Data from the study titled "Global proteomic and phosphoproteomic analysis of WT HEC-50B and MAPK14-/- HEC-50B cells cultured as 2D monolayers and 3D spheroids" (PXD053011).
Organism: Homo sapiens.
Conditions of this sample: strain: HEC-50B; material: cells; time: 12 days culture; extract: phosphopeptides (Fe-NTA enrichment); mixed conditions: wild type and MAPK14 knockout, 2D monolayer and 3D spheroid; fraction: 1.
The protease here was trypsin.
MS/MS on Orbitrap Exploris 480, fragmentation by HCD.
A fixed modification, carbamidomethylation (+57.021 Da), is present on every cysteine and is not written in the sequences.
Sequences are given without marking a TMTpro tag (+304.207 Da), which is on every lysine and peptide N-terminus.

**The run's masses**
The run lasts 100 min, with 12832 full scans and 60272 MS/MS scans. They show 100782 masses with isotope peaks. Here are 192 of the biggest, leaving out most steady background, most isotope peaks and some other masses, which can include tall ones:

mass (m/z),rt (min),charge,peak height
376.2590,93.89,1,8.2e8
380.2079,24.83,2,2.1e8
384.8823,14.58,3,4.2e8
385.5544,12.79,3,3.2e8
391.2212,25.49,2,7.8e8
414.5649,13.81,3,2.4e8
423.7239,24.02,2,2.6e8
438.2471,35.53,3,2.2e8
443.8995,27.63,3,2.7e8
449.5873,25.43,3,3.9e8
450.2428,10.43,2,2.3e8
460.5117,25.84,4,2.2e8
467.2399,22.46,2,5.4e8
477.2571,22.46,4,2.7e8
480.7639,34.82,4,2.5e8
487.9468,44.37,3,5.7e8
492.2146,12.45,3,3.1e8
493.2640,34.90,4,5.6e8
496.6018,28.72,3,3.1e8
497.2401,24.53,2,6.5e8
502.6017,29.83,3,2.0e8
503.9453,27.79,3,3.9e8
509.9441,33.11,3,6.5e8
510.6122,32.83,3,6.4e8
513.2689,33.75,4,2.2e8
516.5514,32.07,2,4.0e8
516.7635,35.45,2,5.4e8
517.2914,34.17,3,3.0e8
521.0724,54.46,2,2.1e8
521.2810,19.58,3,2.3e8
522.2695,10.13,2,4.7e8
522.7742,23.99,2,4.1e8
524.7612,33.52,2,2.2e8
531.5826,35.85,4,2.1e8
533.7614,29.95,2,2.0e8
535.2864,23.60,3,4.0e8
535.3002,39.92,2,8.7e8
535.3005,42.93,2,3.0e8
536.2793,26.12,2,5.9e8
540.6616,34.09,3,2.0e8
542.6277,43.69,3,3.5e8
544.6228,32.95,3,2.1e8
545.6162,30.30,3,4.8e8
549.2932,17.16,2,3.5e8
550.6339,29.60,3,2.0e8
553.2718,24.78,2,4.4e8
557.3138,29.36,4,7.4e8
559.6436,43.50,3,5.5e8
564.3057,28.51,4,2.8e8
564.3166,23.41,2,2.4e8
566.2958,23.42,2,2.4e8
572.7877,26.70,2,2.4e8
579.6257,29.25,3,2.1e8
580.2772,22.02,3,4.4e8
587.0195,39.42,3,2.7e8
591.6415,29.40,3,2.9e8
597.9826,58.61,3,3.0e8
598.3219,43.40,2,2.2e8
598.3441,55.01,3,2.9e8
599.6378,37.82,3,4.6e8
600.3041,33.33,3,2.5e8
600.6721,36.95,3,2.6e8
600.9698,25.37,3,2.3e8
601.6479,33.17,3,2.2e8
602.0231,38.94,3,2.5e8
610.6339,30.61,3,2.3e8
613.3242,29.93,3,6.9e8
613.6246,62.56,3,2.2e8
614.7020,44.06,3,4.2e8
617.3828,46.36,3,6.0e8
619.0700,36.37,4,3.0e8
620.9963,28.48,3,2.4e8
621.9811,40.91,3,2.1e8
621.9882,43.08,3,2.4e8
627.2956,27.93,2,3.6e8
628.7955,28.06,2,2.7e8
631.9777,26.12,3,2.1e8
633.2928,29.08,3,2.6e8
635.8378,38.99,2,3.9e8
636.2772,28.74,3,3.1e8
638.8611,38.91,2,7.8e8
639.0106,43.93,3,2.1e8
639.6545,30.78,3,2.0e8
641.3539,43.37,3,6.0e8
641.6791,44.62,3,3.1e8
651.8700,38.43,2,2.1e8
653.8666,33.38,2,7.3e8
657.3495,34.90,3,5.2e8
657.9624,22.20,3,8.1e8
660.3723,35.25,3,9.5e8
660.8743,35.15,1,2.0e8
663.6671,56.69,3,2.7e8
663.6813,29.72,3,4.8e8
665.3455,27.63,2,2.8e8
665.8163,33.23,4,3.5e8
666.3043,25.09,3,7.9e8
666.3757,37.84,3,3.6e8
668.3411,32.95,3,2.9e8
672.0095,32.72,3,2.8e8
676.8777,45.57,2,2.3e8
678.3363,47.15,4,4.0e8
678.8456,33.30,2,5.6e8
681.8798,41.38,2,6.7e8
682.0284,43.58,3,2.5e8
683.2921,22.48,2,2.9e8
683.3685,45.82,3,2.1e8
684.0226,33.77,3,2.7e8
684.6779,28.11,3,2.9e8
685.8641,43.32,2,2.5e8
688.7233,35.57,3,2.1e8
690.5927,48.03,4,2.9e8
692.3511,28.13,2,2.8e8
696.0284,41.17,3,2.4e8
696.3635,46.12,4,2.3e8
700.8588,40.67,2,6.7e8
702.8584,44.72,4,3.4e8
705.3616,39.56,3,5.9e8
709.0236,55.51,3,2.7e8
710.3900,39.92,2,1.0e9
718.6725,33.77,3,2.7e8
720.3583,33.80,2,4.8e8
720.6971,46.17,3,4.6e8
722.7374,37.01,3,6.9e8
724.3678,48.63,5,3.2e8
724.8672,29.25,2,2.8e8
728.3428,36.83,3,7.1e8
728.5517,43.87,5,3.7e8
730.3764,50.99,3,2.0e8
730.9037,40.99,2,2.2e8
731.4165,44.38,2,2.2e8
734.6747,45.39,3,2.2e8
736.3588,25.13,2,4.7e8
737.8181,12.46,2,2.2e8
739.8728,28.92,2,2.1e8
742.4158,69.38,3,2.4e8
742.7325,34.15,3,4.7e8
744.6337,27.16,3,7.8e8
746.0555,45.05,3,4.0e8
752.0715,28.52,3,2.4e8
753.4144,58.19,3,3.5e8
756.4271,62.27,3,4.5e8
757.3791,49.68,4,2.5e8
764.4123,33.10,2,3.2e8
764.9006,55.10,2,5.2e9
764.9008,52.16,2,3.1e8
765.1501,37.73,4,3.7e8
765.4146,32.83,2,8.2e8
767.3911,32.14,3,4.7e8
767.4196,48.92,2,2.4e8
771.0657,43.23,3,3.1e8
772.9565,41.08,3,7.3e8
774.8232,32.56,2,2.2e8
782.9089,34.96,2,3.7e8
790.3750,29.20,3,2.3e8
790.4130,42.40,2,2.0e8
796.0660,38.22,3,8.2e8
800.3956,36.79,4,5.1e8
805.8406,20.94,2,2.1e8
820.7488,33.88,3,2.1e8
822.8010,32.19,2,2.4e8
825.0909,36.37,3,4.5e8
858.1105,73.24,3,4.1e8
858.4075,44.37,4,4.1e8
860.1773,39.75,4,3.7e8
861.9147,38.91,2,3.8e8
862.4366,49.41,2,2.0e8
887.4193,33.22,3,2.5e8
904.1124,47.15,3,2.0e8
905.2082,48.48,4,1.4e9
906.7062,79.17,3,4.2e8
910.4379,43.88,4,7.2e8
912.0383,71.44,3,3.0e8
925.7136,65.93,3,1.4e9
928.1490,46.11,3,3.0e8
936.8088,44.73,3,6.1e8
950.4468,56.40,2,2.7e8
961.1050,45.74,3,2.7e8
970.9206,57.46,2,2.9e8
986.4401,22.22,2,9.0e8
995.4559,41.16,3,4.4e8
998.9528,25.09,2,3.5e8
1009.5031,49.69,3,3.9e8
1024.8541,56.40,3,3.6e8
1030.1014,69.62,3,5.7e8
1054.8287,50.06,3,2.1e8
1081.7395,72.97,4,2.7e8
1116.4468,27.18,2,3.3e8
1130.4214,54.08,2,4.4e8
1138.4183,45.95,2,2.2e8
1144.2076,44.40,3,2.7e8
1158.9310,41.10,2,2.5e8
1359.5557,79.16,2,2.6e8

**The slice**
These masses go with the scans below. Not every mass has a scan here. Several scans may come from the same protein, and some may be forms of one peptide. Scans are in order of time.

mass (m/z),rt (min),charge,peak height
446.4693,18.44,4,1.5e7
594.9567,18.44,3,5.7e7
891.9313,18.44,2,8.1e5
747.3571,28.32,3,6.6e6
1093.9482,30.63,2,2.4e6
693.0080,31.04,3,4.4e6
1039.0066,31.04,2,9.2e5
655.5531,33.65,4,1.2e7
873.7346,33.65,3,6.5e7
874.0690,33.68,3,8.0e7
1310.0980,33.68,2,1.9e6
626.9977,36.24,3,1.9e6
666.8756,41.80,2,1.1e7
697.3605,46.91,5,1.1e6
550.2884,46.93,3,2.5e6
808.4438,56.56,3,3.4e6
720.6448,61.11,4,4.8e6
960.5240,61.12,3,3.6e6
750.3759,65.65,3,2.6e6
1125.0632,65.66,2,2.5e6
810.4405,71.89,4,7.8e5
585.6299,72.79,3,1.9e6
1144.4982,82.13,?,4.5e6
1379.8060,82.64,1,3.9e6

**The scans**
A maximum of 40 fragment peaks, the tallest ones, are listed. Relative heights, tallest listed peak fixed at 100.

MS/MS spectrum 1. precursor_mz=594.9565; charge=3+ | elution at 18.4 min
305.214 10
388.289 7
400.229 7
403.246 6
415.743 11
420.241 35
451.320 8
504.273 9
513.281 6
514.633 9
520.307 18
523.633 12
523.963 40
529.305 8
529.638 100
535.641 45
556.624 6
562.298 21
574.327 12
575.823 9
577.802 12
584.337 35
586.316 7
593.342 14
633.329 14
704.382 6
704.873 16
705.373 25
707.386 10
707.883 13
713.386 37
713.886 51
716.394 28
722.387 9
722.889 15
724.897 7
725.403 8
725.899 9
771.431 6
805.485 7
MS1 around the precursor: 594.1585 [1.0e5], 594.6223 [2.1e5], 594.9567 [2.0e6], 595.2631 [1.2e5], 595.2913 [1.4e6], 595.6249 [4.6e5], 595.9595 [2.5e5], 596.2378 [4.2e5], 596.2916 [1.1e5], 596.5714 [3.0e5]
Top candidate: DHS[Phospho]RS[Phospho]REK
Confidence: 90%
Competing matches: none
From: Cleavage and polyadenylation specificity factor subunit 6 (CPSF6, Q16630)
Peak annotations:
whole tag	305.214
y4-H3PO4^2+	403.246
b1	420.241
y1	451.320
a2	529.305
precursor-H3PO4^3+	562.298
y7-H3PO4^2+	633.329
y4-H3PO4	805.485

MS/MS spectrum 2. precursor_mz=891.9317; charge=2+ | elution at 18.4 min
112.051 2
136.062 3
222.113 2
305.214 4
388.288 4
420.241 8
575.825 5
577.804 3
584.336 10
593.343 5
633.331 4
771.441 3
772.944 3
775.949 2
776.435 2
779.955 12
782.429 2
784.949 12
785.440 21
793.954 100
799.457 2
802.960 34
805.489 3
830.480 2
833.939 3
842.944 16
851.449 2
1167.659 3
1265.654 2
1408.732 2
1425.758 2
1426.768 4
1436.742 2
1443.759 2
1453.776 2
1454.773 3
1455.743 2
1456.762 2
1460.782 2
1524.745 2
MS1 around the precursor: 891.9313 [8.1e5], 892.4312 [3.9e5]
Top candidate: DHS[Phospho]RS[Phospho]REK
Confidence: 90%
Competing matches: none
From: Cleavage and polyadenylation specificity factor subunit 6 (CPSF6, Q16630)
Peak annotations:
whole tag	305.214
b1	420.241
y7-H3PO4^2+	633.331
b4-H3PO4	782.429
y4-H3PO4	805.489
precursor-H3PO4^2+	842.944
y7-H3PO4	1265.654

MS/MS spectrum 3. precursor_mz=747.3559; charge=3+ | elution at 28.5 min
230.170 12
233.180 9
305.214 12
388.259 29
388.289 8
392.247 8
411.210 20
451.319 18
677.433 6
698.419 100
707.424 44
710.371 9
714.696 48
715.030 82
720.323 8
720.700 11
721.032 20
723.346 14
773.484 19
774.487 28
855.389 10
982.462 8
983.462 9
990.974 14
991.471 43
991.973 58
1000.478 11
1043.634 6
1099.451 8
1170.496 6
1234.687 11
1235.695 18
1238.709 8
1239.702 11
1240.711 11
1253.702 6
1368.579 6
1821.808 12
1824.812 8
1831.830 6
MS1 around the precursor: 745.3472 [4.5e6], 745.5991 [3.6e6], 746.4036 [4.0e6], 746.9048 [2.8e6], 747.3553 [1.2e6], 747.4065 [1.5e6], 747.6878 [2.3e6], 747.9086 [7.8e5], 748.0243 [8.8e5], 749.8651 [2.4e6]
Top candidate: SSEDCSEAAGS[Phospho]PARK
Confidence: 90%
Competing matches: none
From: RNA demethylase ALKBH5 (ALKBH5, Q6P6C2)
Peak annotations:
whole tag	305.214
y4^2+	388.259
b1	392.247
y1	451.319
y11-H3PO4^2+	710.371
precursor-H3PO4^3+	714.696
precursor-H3PO4^3+ 13C	715.030
b4	723.346
y8-H3PO4	1043.634
b7	1099.451
b8	1170.496

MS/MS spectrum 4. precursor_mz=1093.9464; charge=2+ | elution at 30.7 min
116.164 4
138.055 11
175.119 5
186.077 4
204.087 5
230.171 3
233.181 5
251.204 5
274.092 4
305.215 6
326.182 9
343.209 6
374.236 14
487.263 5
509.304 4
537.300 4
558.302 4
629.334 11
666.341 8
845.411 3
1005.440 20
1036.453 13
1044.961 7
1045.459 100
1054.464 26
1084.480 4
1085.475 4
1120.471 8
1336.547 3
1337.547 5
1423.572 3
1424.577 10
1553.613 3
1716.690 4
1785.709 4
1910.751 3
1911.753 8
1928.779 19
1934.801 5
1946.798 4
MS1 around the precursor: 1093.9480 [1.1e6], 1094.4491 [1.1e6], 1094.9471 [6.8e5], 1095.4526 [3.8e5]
Top candidate: S[Phospho]YESSEDCSEAAGSPAR
Confidence: 99%
Competing matches: none
From: RNA demethylase ALKBH5 (ALKBH5, Q6P6C2)
Peak annotations:
y1	175.119
whole tag	305.215
y3-NH3	326.182
y3	343.209
y5	487.263
b2-H3PO4	537.300
y6	558.302
y7	629.334
b3-H3PO4	666.341
y9	845.411
y10	1005.440
precursor-H3PO4^2+	1044.961
b7-H3PO4	1084.480
b7-H3PO4 13C	1085.475
y11	1120.471
y13	1336.547
y13 13C	1337.547
y14	1423.572

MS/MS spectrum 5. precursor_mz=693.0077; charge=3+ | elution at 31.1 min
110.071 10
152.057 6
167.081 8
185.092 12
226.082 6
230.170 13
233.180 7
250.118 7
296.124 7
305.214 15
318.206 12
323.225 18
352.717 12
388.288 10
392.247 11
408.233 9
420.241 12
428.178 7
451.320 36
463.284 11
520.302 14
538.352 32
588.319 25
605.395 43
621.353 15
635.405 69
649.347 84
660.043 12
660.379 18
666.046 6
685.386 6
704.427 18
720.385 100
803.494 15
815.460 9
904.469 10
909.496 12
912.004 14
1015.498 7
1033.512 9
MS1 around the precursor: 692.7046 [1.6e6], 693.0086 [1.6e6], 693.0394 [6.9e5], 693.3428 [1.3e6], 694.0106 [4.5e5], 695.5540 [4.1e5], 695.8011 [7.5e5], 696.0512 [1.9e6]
Top candidate: SAGEAPSENQS[Phospho]PSK
Confidence: 99%
Competing matches: none
From: PWWP domain-containing protein 2A (PWWP2A, Q96N64)
Peak annotations:
internal-PS-H2O	167.081
internal-PS	185.092
whole tag	305.214
y3^2+	318.206
y4-H3PO4^2+	352.717
b1	392.247
internal-PSEN	428.178
y1	451.320
b2	463.284
b3	520.302
y2	538.352
a4	621.353
y3	635.405
b4	649.347
y4-H3PO4	704.427
b5	720.385
b7	904.469
b8-H2O	1015.498
b8	1033.512

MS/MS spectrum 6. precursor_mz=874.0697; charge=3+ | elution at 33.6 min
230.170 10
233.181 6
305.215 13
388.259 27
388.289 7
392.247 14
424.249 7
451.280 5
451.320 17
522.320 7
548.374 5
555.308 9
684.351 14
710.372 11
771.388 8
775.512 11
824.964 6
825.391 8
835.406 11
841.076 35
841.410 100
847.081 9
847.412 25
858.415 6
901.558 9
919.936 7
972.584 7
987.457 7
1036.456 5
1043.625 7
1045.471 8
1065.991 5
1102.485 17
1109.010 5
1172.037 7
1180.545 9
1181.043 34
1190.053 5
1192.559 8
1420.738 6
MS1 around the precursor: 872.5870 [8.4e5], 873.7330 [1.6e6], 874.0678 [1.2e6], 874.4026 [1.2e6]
Top candidate: SYESSEDCSEAAGS[Phospho]PARK selected as M+1
Confidence: 99%
Competing matches: none
From: RNA demethylase ALKBH5 (ALKBH5, Q6P6C2)
Peak annotations:
whole tag	305.215
y4^2+	388.259
b1	392.247
y6-H3PO4^2+	451.280
y1	451.320
y8-H3PO4^2+	522.320
b2	555.308
b3	684.351
y11-H3PO4^2+	710.372
b4	771.388
y4	775.512
precursor-H3PO4^3+	841.076
precursor-H3PO4^3+ 13C	841.410
b5	858.415
y6-H3PO4	901.558
y7-H3PO4	972.584
b6	987.457
y8-H3PO4	1043.625
b7	1102.485

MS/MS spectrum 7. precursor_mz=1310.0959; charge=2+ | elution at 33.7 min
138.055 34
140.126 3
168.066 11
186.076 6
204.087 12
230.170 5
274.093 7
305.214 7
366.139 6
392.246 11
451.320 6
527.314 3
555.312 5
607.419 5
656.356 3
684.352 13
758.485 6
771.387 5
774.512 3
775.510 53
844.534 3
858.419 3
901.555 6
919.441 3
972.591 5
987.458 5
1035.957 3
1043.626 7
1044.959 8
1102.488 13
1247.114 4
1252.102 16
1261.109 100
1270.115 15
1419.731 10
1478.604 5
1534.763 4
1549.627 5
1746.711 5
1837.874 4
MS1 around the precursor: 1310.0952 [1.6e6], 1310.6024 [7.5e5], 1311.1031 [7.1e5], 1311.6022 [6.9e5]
Relative to scan 3, this peptide measures about 379.13 Da heavier. Recurring here: that scan's b1 and y1. Shifted by that mass: scan 3's b4 to 1102.488 (b7 here), b7 to 1478.604 (b10 here), b8 to 1549.627 (b11 here).
Top candidate: SYESSEDCSEAAGS[Phospho]PARK
Confidence: 99%
Competing matches: none
From: RNA demethylase ALKBH5 (ALKBH5, Q6P6C2)
Peak annotations:
whole tag	305.214
b1	392.246
y1	451.320
a2	527.314
b2	555.312
y2	607.419
a3	656.356
b3	684.352
y4-NH3	758.485
b4	771.387
y4	775.510
y5-H3PO4	844.534
b5	858.419
y6-H3PO4	901.555
y15-H3PO4^2+	919.441
y7-H3PO4	972.591
b6	987.458
b17-H3PO4^2+	1035.957
y8-H3PO4	1043.626
b7	1102.488
precursor-H3PO4^2+	1261.109
y11-H3PO4	1419.731
b10	1478.604
y12-H3PO4	1534.763
b11	1549.627
b14-H3PO4	1746.711
y15-H3PO4	1837.874

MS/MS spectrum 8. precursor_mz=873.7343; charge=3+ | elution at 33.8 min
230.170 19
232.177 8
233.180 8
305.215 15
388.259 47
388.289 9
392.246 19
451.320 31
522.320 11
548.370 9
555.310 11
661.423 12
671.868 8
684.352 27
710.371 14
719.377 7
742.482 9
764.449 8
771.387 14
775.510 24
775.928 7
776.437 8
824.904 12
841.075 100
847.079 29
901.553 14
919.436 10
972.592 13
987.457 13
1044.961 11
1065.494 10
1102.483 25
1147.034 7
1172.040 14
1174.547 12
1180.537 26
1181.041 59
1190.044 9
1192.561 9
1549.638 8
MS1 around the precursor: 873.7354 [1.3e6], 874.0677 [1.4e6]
Same neutral mass as scan 7, in a different charge state and at about the same time. The peaks in common include scan 7's b2, b3, b4, b6, b7, b11, y1 and y4.
Top candidate: SYESSEDCSEAAGS[Phospho]PARK
Confidence: 99%
Competing matches: none
From: RNA demethylase ALKBH5 (ALKBH5, Q6P6C2)
Peak annotations:
whole tag	305.215
y4^2+	388.259
b1	392.246
y1	451.320
y8-H3PO4^2+	522.320
b2	555.310
b3	684.352
y11-H3PO4^2+	710.371
b4	771.387
y4	775.510
precursor-H3PO4^3+	841.075
y6-H3PO4	901.553
y15-H3PO4^2+	919.436
y7-H3PO4	972.592
b6	987.457
y17-H3PO4^2+	1065.494
b7	1102.483
b11	1549.638

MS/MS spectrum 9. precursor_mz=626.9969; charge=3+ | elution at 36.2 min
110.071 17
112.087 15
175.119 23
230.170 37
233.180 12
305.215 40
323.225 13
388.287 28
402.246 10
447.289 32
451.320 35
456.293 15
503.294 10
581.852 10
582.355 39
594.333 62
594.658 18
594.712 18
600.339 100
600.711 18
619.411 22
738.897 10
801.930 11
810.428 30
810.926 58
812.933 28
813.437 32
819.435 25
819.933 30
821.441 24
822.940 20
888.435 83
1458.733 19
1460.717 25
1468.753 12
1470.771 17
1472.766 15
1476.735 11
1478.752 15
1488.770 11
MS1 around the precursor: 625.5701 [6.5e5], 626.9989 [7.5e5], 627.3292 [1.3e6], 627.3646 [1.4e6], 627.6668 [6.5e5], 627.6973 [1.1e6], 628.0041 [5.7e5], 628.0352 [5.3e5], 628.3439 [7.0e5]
Top candidate: SKS[Phospho]PCQTLGGR
Confidence: 80%
Competing matches: S[Phospho]KSPCQTLGGR - 10%
From: TERF1-interacting nuclear factor 2 (TINF2, Q9BSI4)
Peak annotations (best match):
imm(R-NH3)	112.087
y1	175.119
whole tag	305.215
y4	402.246
b3-H3PO4^2+	447.289
y5	503.294
precursor-H3PO4^3+	594.333
y8	888.435
b7-NH3	1460.717

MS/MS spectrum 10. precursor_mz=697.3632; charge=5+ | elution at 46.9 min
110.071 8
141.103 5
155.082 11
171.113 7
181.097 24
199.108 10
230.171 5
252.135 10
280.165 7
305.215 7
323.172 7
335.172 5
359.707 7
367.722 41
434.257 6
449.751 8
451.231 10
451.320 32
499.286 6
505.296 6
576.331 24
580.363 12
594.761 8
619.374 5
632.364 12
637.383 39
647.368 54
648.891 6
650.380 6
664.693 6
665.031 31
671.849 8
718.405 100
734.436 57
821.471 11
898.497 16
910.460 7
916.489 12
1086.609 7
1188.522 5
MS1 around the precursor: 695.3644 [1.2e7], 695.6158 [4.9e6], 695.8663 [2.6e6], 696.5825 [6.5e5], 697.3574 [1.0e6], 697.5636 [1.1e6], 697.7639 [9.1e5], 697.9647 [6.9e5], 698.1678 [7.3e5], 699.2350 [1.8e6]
Top candidate: EAAAAPTVAPGPAQPGHVS[Phospho]PTPATTSPGEK
Confidence: 40%
Competing matches: EAAAAPTVAPGPAQPGHVSPT[Phospho]PATTSPGEK - 20%; EAAAAPT[Phospho]VAPGPAQPGHVSPTPATTSPGEK - 15%; EAAAAPTVAPGPAQPGHVSPTPAT[Phospho]TSPGEK - 5%; anything else - 20%
From: Numb-like protein (NUMBL, Q9Y6R0)
Peak annotations (best match):
imm(H)	110.071
internal-PG	155.082
internal-VA	171.113
internal-PT-H2O	181.097
internal-PT	199.108
internal-PGP	252.135
whole tag	305.215
internal-APGP	323.172
y4^2+	367.722
b1	434.257
internal-PGPAQ	451.231
y1	451.320
b2	505.296
b3	576.331
y2	580.363
y3-H2O	619.374
y3	637.383
b4	647.368
b5	718.405
y4	734.436
y5	821.471
b7-H2O	898.497
b9	1086.609

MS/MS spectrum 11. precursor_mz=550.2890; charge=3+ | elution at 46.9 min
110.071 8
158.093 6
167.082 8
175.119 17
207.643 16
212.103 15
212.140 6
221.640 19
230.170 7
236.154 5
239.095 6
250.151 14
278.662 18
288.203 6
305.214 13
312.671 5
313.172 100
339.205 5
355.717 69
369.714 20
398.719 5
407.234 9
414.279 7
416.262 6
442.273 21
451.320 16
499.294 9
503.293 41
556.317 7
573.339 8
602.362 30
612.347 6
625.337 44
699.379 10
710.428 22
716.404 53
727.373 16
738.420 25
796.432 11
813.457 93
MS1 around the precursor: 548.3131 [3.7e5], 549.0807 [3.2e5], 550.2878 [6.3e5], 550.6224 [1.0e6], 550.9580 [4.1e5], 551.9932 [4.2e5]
Top candidate: HGGS[Phospho]LPNVSQLR
Confidence: 99%
Competing matches: none
From: CREB-regulated transcription coactivator 3 (CRTC3, Q6UUV7)
Peak annotations:
imm(H)	110.071
y1-NH3	158.093
y1	175.119
internal-PN	212.103
b1^2+	221.640
b2^2+	250.151
b3^2+	278.662
y2	288.203
whole tag	305.214
b4-H3PO4^2+	313.172
b5-H3PO4^2+	369.714
y7-NH3^2+	398.719
y7^2+	407.234
a1	414.279
y3	416.262
b1	442.273
b2	499.294
y4	503.293
b3	556.317
y5	602.362
b4-H3PO4	625.337
y6-NH3	699.379
y6	716.404
b5-H3PO4	738.420
y7-NH3	796.432
y7	813.457

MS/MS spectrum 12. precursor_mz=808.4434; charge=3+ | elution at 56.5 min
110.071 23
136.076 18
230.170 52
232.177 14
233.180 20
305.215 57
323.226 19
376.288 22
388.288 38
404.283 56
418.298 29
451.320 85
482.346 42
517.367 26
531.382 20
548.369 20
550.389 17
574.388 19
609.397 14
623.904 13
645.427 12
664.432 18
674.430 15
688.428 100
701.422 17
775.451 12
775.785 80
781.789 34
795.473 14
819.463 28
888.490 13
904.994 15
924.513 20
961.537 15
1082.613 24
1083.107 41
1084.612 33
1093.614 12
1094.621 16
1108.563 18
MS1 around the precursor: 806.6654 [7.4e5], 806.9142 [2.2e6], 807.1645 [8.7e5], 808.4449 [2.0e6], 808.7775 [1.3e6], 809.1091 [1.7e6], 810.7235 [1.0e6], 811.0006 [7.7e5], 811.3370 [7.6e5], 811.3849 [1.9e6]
Top candidate: VLGNPKS[Phospho]DEMNVK
Confidence: 99%
Competing matches: none
From: Isoform Smooth muscle of Myosin light polypeptide 6 (MYL6, P60660-2) (or a close relative)
Peak annotations:
whole tag	305.215
a1	376.288
b1	404.283
y1	451.320
b2	517.367
y2	550.389
b3	574.388
b6^2+	609.397
y3	664.432
b4	688.428
b8-H3PO4^2+	701.422
precursor-H3PO4^3+	775.785
y4	795.473
y9-H3PO4^2+	819.463
b11-H3PO4^2+	888.490
y11-H3PO4^2+	904.994
y5	924.513
y12-H3PO4^2+	961.537
y7-H3PO4	1108.563

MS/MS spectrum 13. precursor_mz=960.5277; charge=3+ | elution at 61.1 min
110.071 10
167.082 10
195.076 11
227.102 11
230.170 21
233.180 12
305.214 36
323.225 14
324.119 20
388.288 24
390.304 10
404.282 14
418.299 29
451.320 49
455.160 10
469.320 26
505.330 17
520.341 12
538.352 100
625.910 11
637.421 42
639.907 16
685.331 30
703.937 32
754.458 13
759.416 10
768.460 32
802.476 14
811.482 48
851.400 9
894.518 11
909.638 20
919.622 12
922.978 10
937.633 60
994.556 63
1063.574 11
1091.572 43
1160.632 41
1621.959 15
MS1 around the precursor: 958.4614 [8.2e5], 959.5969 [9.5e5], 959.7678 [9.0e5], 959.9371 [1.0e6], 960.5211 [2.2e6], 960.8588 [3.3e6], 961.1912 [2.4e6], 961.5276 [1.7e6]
Top candidate: LSKPPFQTNPS[Phospho]PEMVSK
Confidence: 99%
Competing matches: none
From: AT-rich interactive domain-containing protein 4B (ARID4B, Q4LE39)
Peak annotations:
internal-PE	227.102
whole tag	305.214
a1	390.304
b1	418.299
y1	451.320
b3^2+	469.320
b2	505.330
y2-H2O	520.341
y2	538.352
y3	637.421
b6^2+	639.907
internal-PPFQTN	685.331
b7^2+	703.937
b8^2+	754.458
y4	768.460
b9-H2O^2+	802.476
b9^2+	811.482
b11-H3PO4^2+	894.518
a3	909.638
b3-H2O	919.622
y14-H3PO4^2+	922.978
b3	937.633
y6	994.556
y7-H3PO4	1063.574
y8-H3PO4	1160.632
b9	1621.959

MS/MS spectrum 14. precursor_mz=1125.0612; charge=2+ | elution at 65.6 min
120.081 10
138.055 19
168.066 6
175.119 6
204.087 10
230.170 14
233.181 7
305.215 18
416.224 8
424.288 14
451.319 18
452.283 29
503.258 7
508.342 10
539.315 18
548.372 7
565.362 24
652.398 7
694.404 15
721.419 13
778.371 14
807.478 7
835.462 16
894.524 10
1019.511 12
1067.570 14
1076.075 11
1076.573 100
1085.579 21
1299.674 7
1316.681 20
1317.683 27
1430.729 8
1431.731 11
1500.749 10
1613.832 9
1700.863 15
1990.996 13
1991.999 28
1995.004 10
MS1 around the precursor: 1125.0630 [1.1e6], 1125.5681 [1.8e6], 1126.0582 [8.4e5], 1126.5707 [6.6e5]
Top candidate: FSLS[Phospho]NPSLSTTNLSGPSR
Confidence: 99%
Competing matches: none
From: CREB-regulated transcription coactivator 3 (CRTC3, Q6UUV7)
Peak annotations:
imm(F)	120.081
y1	175.119
whole tag	305.215
y4	416.224
a1	424.288
b1	452.283
y5	503.258
b2	539.315
b3	652.398
b4-H3PO4	721.419
b5-H3PO4	835.462
y10	1019.511
precursor-H3PO4^2+	1076.075
y13	1316.681
y13 13C	1317.683
y14	1430.729
y14 13C	1431.731

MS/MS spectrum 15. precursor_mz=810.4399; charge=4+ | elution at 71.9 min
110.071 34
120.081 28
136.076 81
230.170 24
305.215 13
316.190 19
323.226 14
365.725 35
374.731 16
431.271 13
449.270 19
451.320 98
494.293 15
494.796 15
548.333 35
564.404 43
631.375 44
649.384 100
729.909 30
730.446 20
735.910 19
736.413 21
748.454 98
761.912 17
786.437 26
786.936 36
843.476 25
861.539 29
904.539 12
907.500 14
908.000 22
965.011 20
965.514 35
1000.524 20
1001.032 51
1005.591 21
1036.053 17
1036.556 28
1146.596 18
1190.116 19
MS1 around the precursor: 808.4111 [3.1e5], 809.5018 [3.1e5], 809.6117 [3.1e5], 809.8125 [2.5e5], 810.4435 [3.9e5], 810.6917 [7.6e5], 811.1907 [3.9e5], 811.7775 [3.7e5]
Top candidate: GSVTVLSGYAADEITHCIRPQDIK
Confidence: 99%
Competing matches: none
From: RNA demethylase ALKBH5 (ALKBH5, Q6P6C2)
Peak annotations:
imm(H)	110.071
imm(Y)	136.076
whole tag	305.215
b2	449.270
y1	451.320
b3	548.333
y2	564.404
b4-H2O	631.375
b4	649.384
b5-H2O	730.446
y9^2+	735.910
y9^2+ 13C	736.413
b5	748.454
y10^2+	786.437
y10^2+ 13C	786.936
b6	861.539
y5	904.539
y12^2+	907.500
y12^2+ 13C	908.000
y13^2+	965.011
y13^2+ 13C	965.514
y14^2+	1000.524
b8	1005.591
y15^2+	1036.053
y15^2+ 13C	1036.556

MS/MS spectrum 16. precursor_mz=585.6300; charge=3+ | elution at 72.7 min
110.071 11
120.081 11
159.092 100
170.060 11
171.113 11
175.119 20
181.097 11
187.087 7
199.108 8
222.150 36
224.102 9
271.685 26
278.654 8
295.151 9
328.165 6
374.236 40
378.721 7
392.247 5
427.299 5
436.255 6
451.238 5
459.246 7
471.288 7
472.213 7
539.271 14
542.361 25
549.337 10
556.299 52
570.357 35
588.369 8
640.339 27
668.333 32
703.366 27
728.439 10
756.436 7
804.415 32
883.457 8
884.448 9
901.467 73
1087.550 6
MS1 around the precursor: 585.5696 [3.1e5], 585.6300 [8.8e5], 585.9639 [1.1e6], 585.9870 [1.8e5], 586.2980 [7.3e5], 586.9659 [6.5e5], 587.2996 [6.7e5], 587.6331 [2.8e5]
Top candidate: S[Phospho]PVWPTFPFHR
Confidence: 99%
Competing matches: none
From: Cold shock domain-containing protein C2 (CSDC2, Q9Y534)
Peak annotations:
imm(H)	110.071
imm(F)	120.081
imm(W)	159.092
internal-PT-CO	171.113
y1	175.119
internal-PT-H2O	181.097
internal-PT	199.108
y4^2+	278.654
y2-NH3	295.151
y7^2+	451.238
y3	459.246
b2-H3PO4	471.288
b1	472.213
y4-NH3	539.271
y4	556.299
b3-H3PO4	570.357
a3	640.339
b3	668.333
y5	703.366
b4-H3PO4	756.436
y6	804.415
y7-H2O	883.457
y7-NH3	884.448
y7	901.467
y8	1087.550

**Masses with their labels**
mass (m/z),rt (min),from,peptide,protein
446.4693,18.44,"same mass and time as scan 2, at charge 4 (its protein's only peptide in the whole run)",DHS[Phospho]RS[Phospho]REK,CPSF6 (rests on one peptide)
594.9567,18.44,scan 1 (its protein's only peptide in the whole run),DHS[Phospho]RS[Phospho]REK,CPSF6 (rests on one peptide)
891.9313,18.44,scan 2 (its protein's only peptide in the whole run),DHS[Phospho]RS[Phospho]REK,CPSF6 (rests on one peptide)
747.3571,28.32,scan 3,SSEDCSEAAGS[Phospho]PARK,ALKBH5
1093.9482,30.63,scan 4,S[Phospho]YESSEDCSEAAGSPAR,ALKBH5
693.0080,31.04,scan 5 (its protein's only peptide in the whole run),SAGEAPSENQS[Phospho]PSK,PWWP2A (rests on one peptide)
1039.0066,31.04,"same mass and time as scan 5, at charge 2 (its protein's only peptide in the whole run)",SAGEAPSENQS[Phospho]PSK,PWWP2A (rests on one peptide)
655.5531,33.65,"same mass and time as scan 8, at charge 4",SYESSEDCSEAAGS[Phospho]PARK,ALKBH5
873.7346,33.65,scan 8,SYESSEDCSEAAGS[Phospho]PARK,ALKBH5
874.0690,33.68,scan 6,SYESSEDCSEAAGS[Phospho]PARK selected as M+1,ALKBH5
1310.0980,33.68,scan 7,SYESSEDCSEAAGS[Phospho]PARK,ALKBH5
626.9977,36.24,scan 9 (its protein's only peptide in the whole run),SKS[Phospho]PCQTLGGR (site uncertain),TINF2 (rests on one peptide)
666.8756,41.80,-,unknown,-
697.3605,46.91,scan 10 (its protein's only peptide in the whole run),EAAAAPTVAPGPAQPGHVS[Phospho]PTPATTSPGEK (site uncertain),NUMBL (rests on one peptide)
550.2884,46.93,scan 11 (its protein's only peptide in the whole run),HGGS[Phospho]LPNVSQLR,CRTC3 (rests on one peptide)
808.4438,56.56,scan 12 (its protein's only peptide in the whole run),VLGNPKS[Phospho]DEMNVK,MYL6 (or a close relative) (rests on one peptide)
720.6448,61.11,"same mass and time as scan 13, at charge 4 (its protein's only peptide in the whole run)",LSKPPFQTNPS[Phospho]PEMVSK,ARID4B (rests on one peptide)
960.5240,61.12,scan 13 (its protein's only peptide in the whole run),LSKPPFQTNPS[Phospho]PEMVSK,ARID4B (rests on one peptide)
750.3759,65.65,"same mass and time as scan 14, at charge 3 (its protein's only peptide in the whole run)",FSLS[Phospho]NPSLSTTNLSGPSR,CRTC3 (rests on one peptide)
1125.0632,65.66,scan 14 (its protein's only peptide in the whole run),FSLS[Phospho]NPSLSTTNLSGPSR,CRTC3 (rests on one peptide)
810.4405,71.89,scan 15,GSVTVLSGYAADEITHCIRPQDIK,ALKBH5
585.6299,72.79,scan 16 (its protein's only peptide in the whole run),S[Phospho]PVWPTFPFHR,CSDC2 (rests on one peptide)
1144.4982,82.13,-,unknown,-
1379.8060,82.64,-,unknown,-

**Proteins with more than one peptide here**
- Scans 3, 4, 6, 7, 8 and 15: 4 peptides of RNA demethylase ALKBH5 (ALKBH5, Q6P6C2). These scans cover residues 251-274 and 371-388 of its 394 residues.
- Scans 11 and 14: 2 peptides of CREB-regulated transcription coactivator 3 (CRTC3, Q6UUV7). These scans cover residues 59-70 and 367-384 of its 619 residues.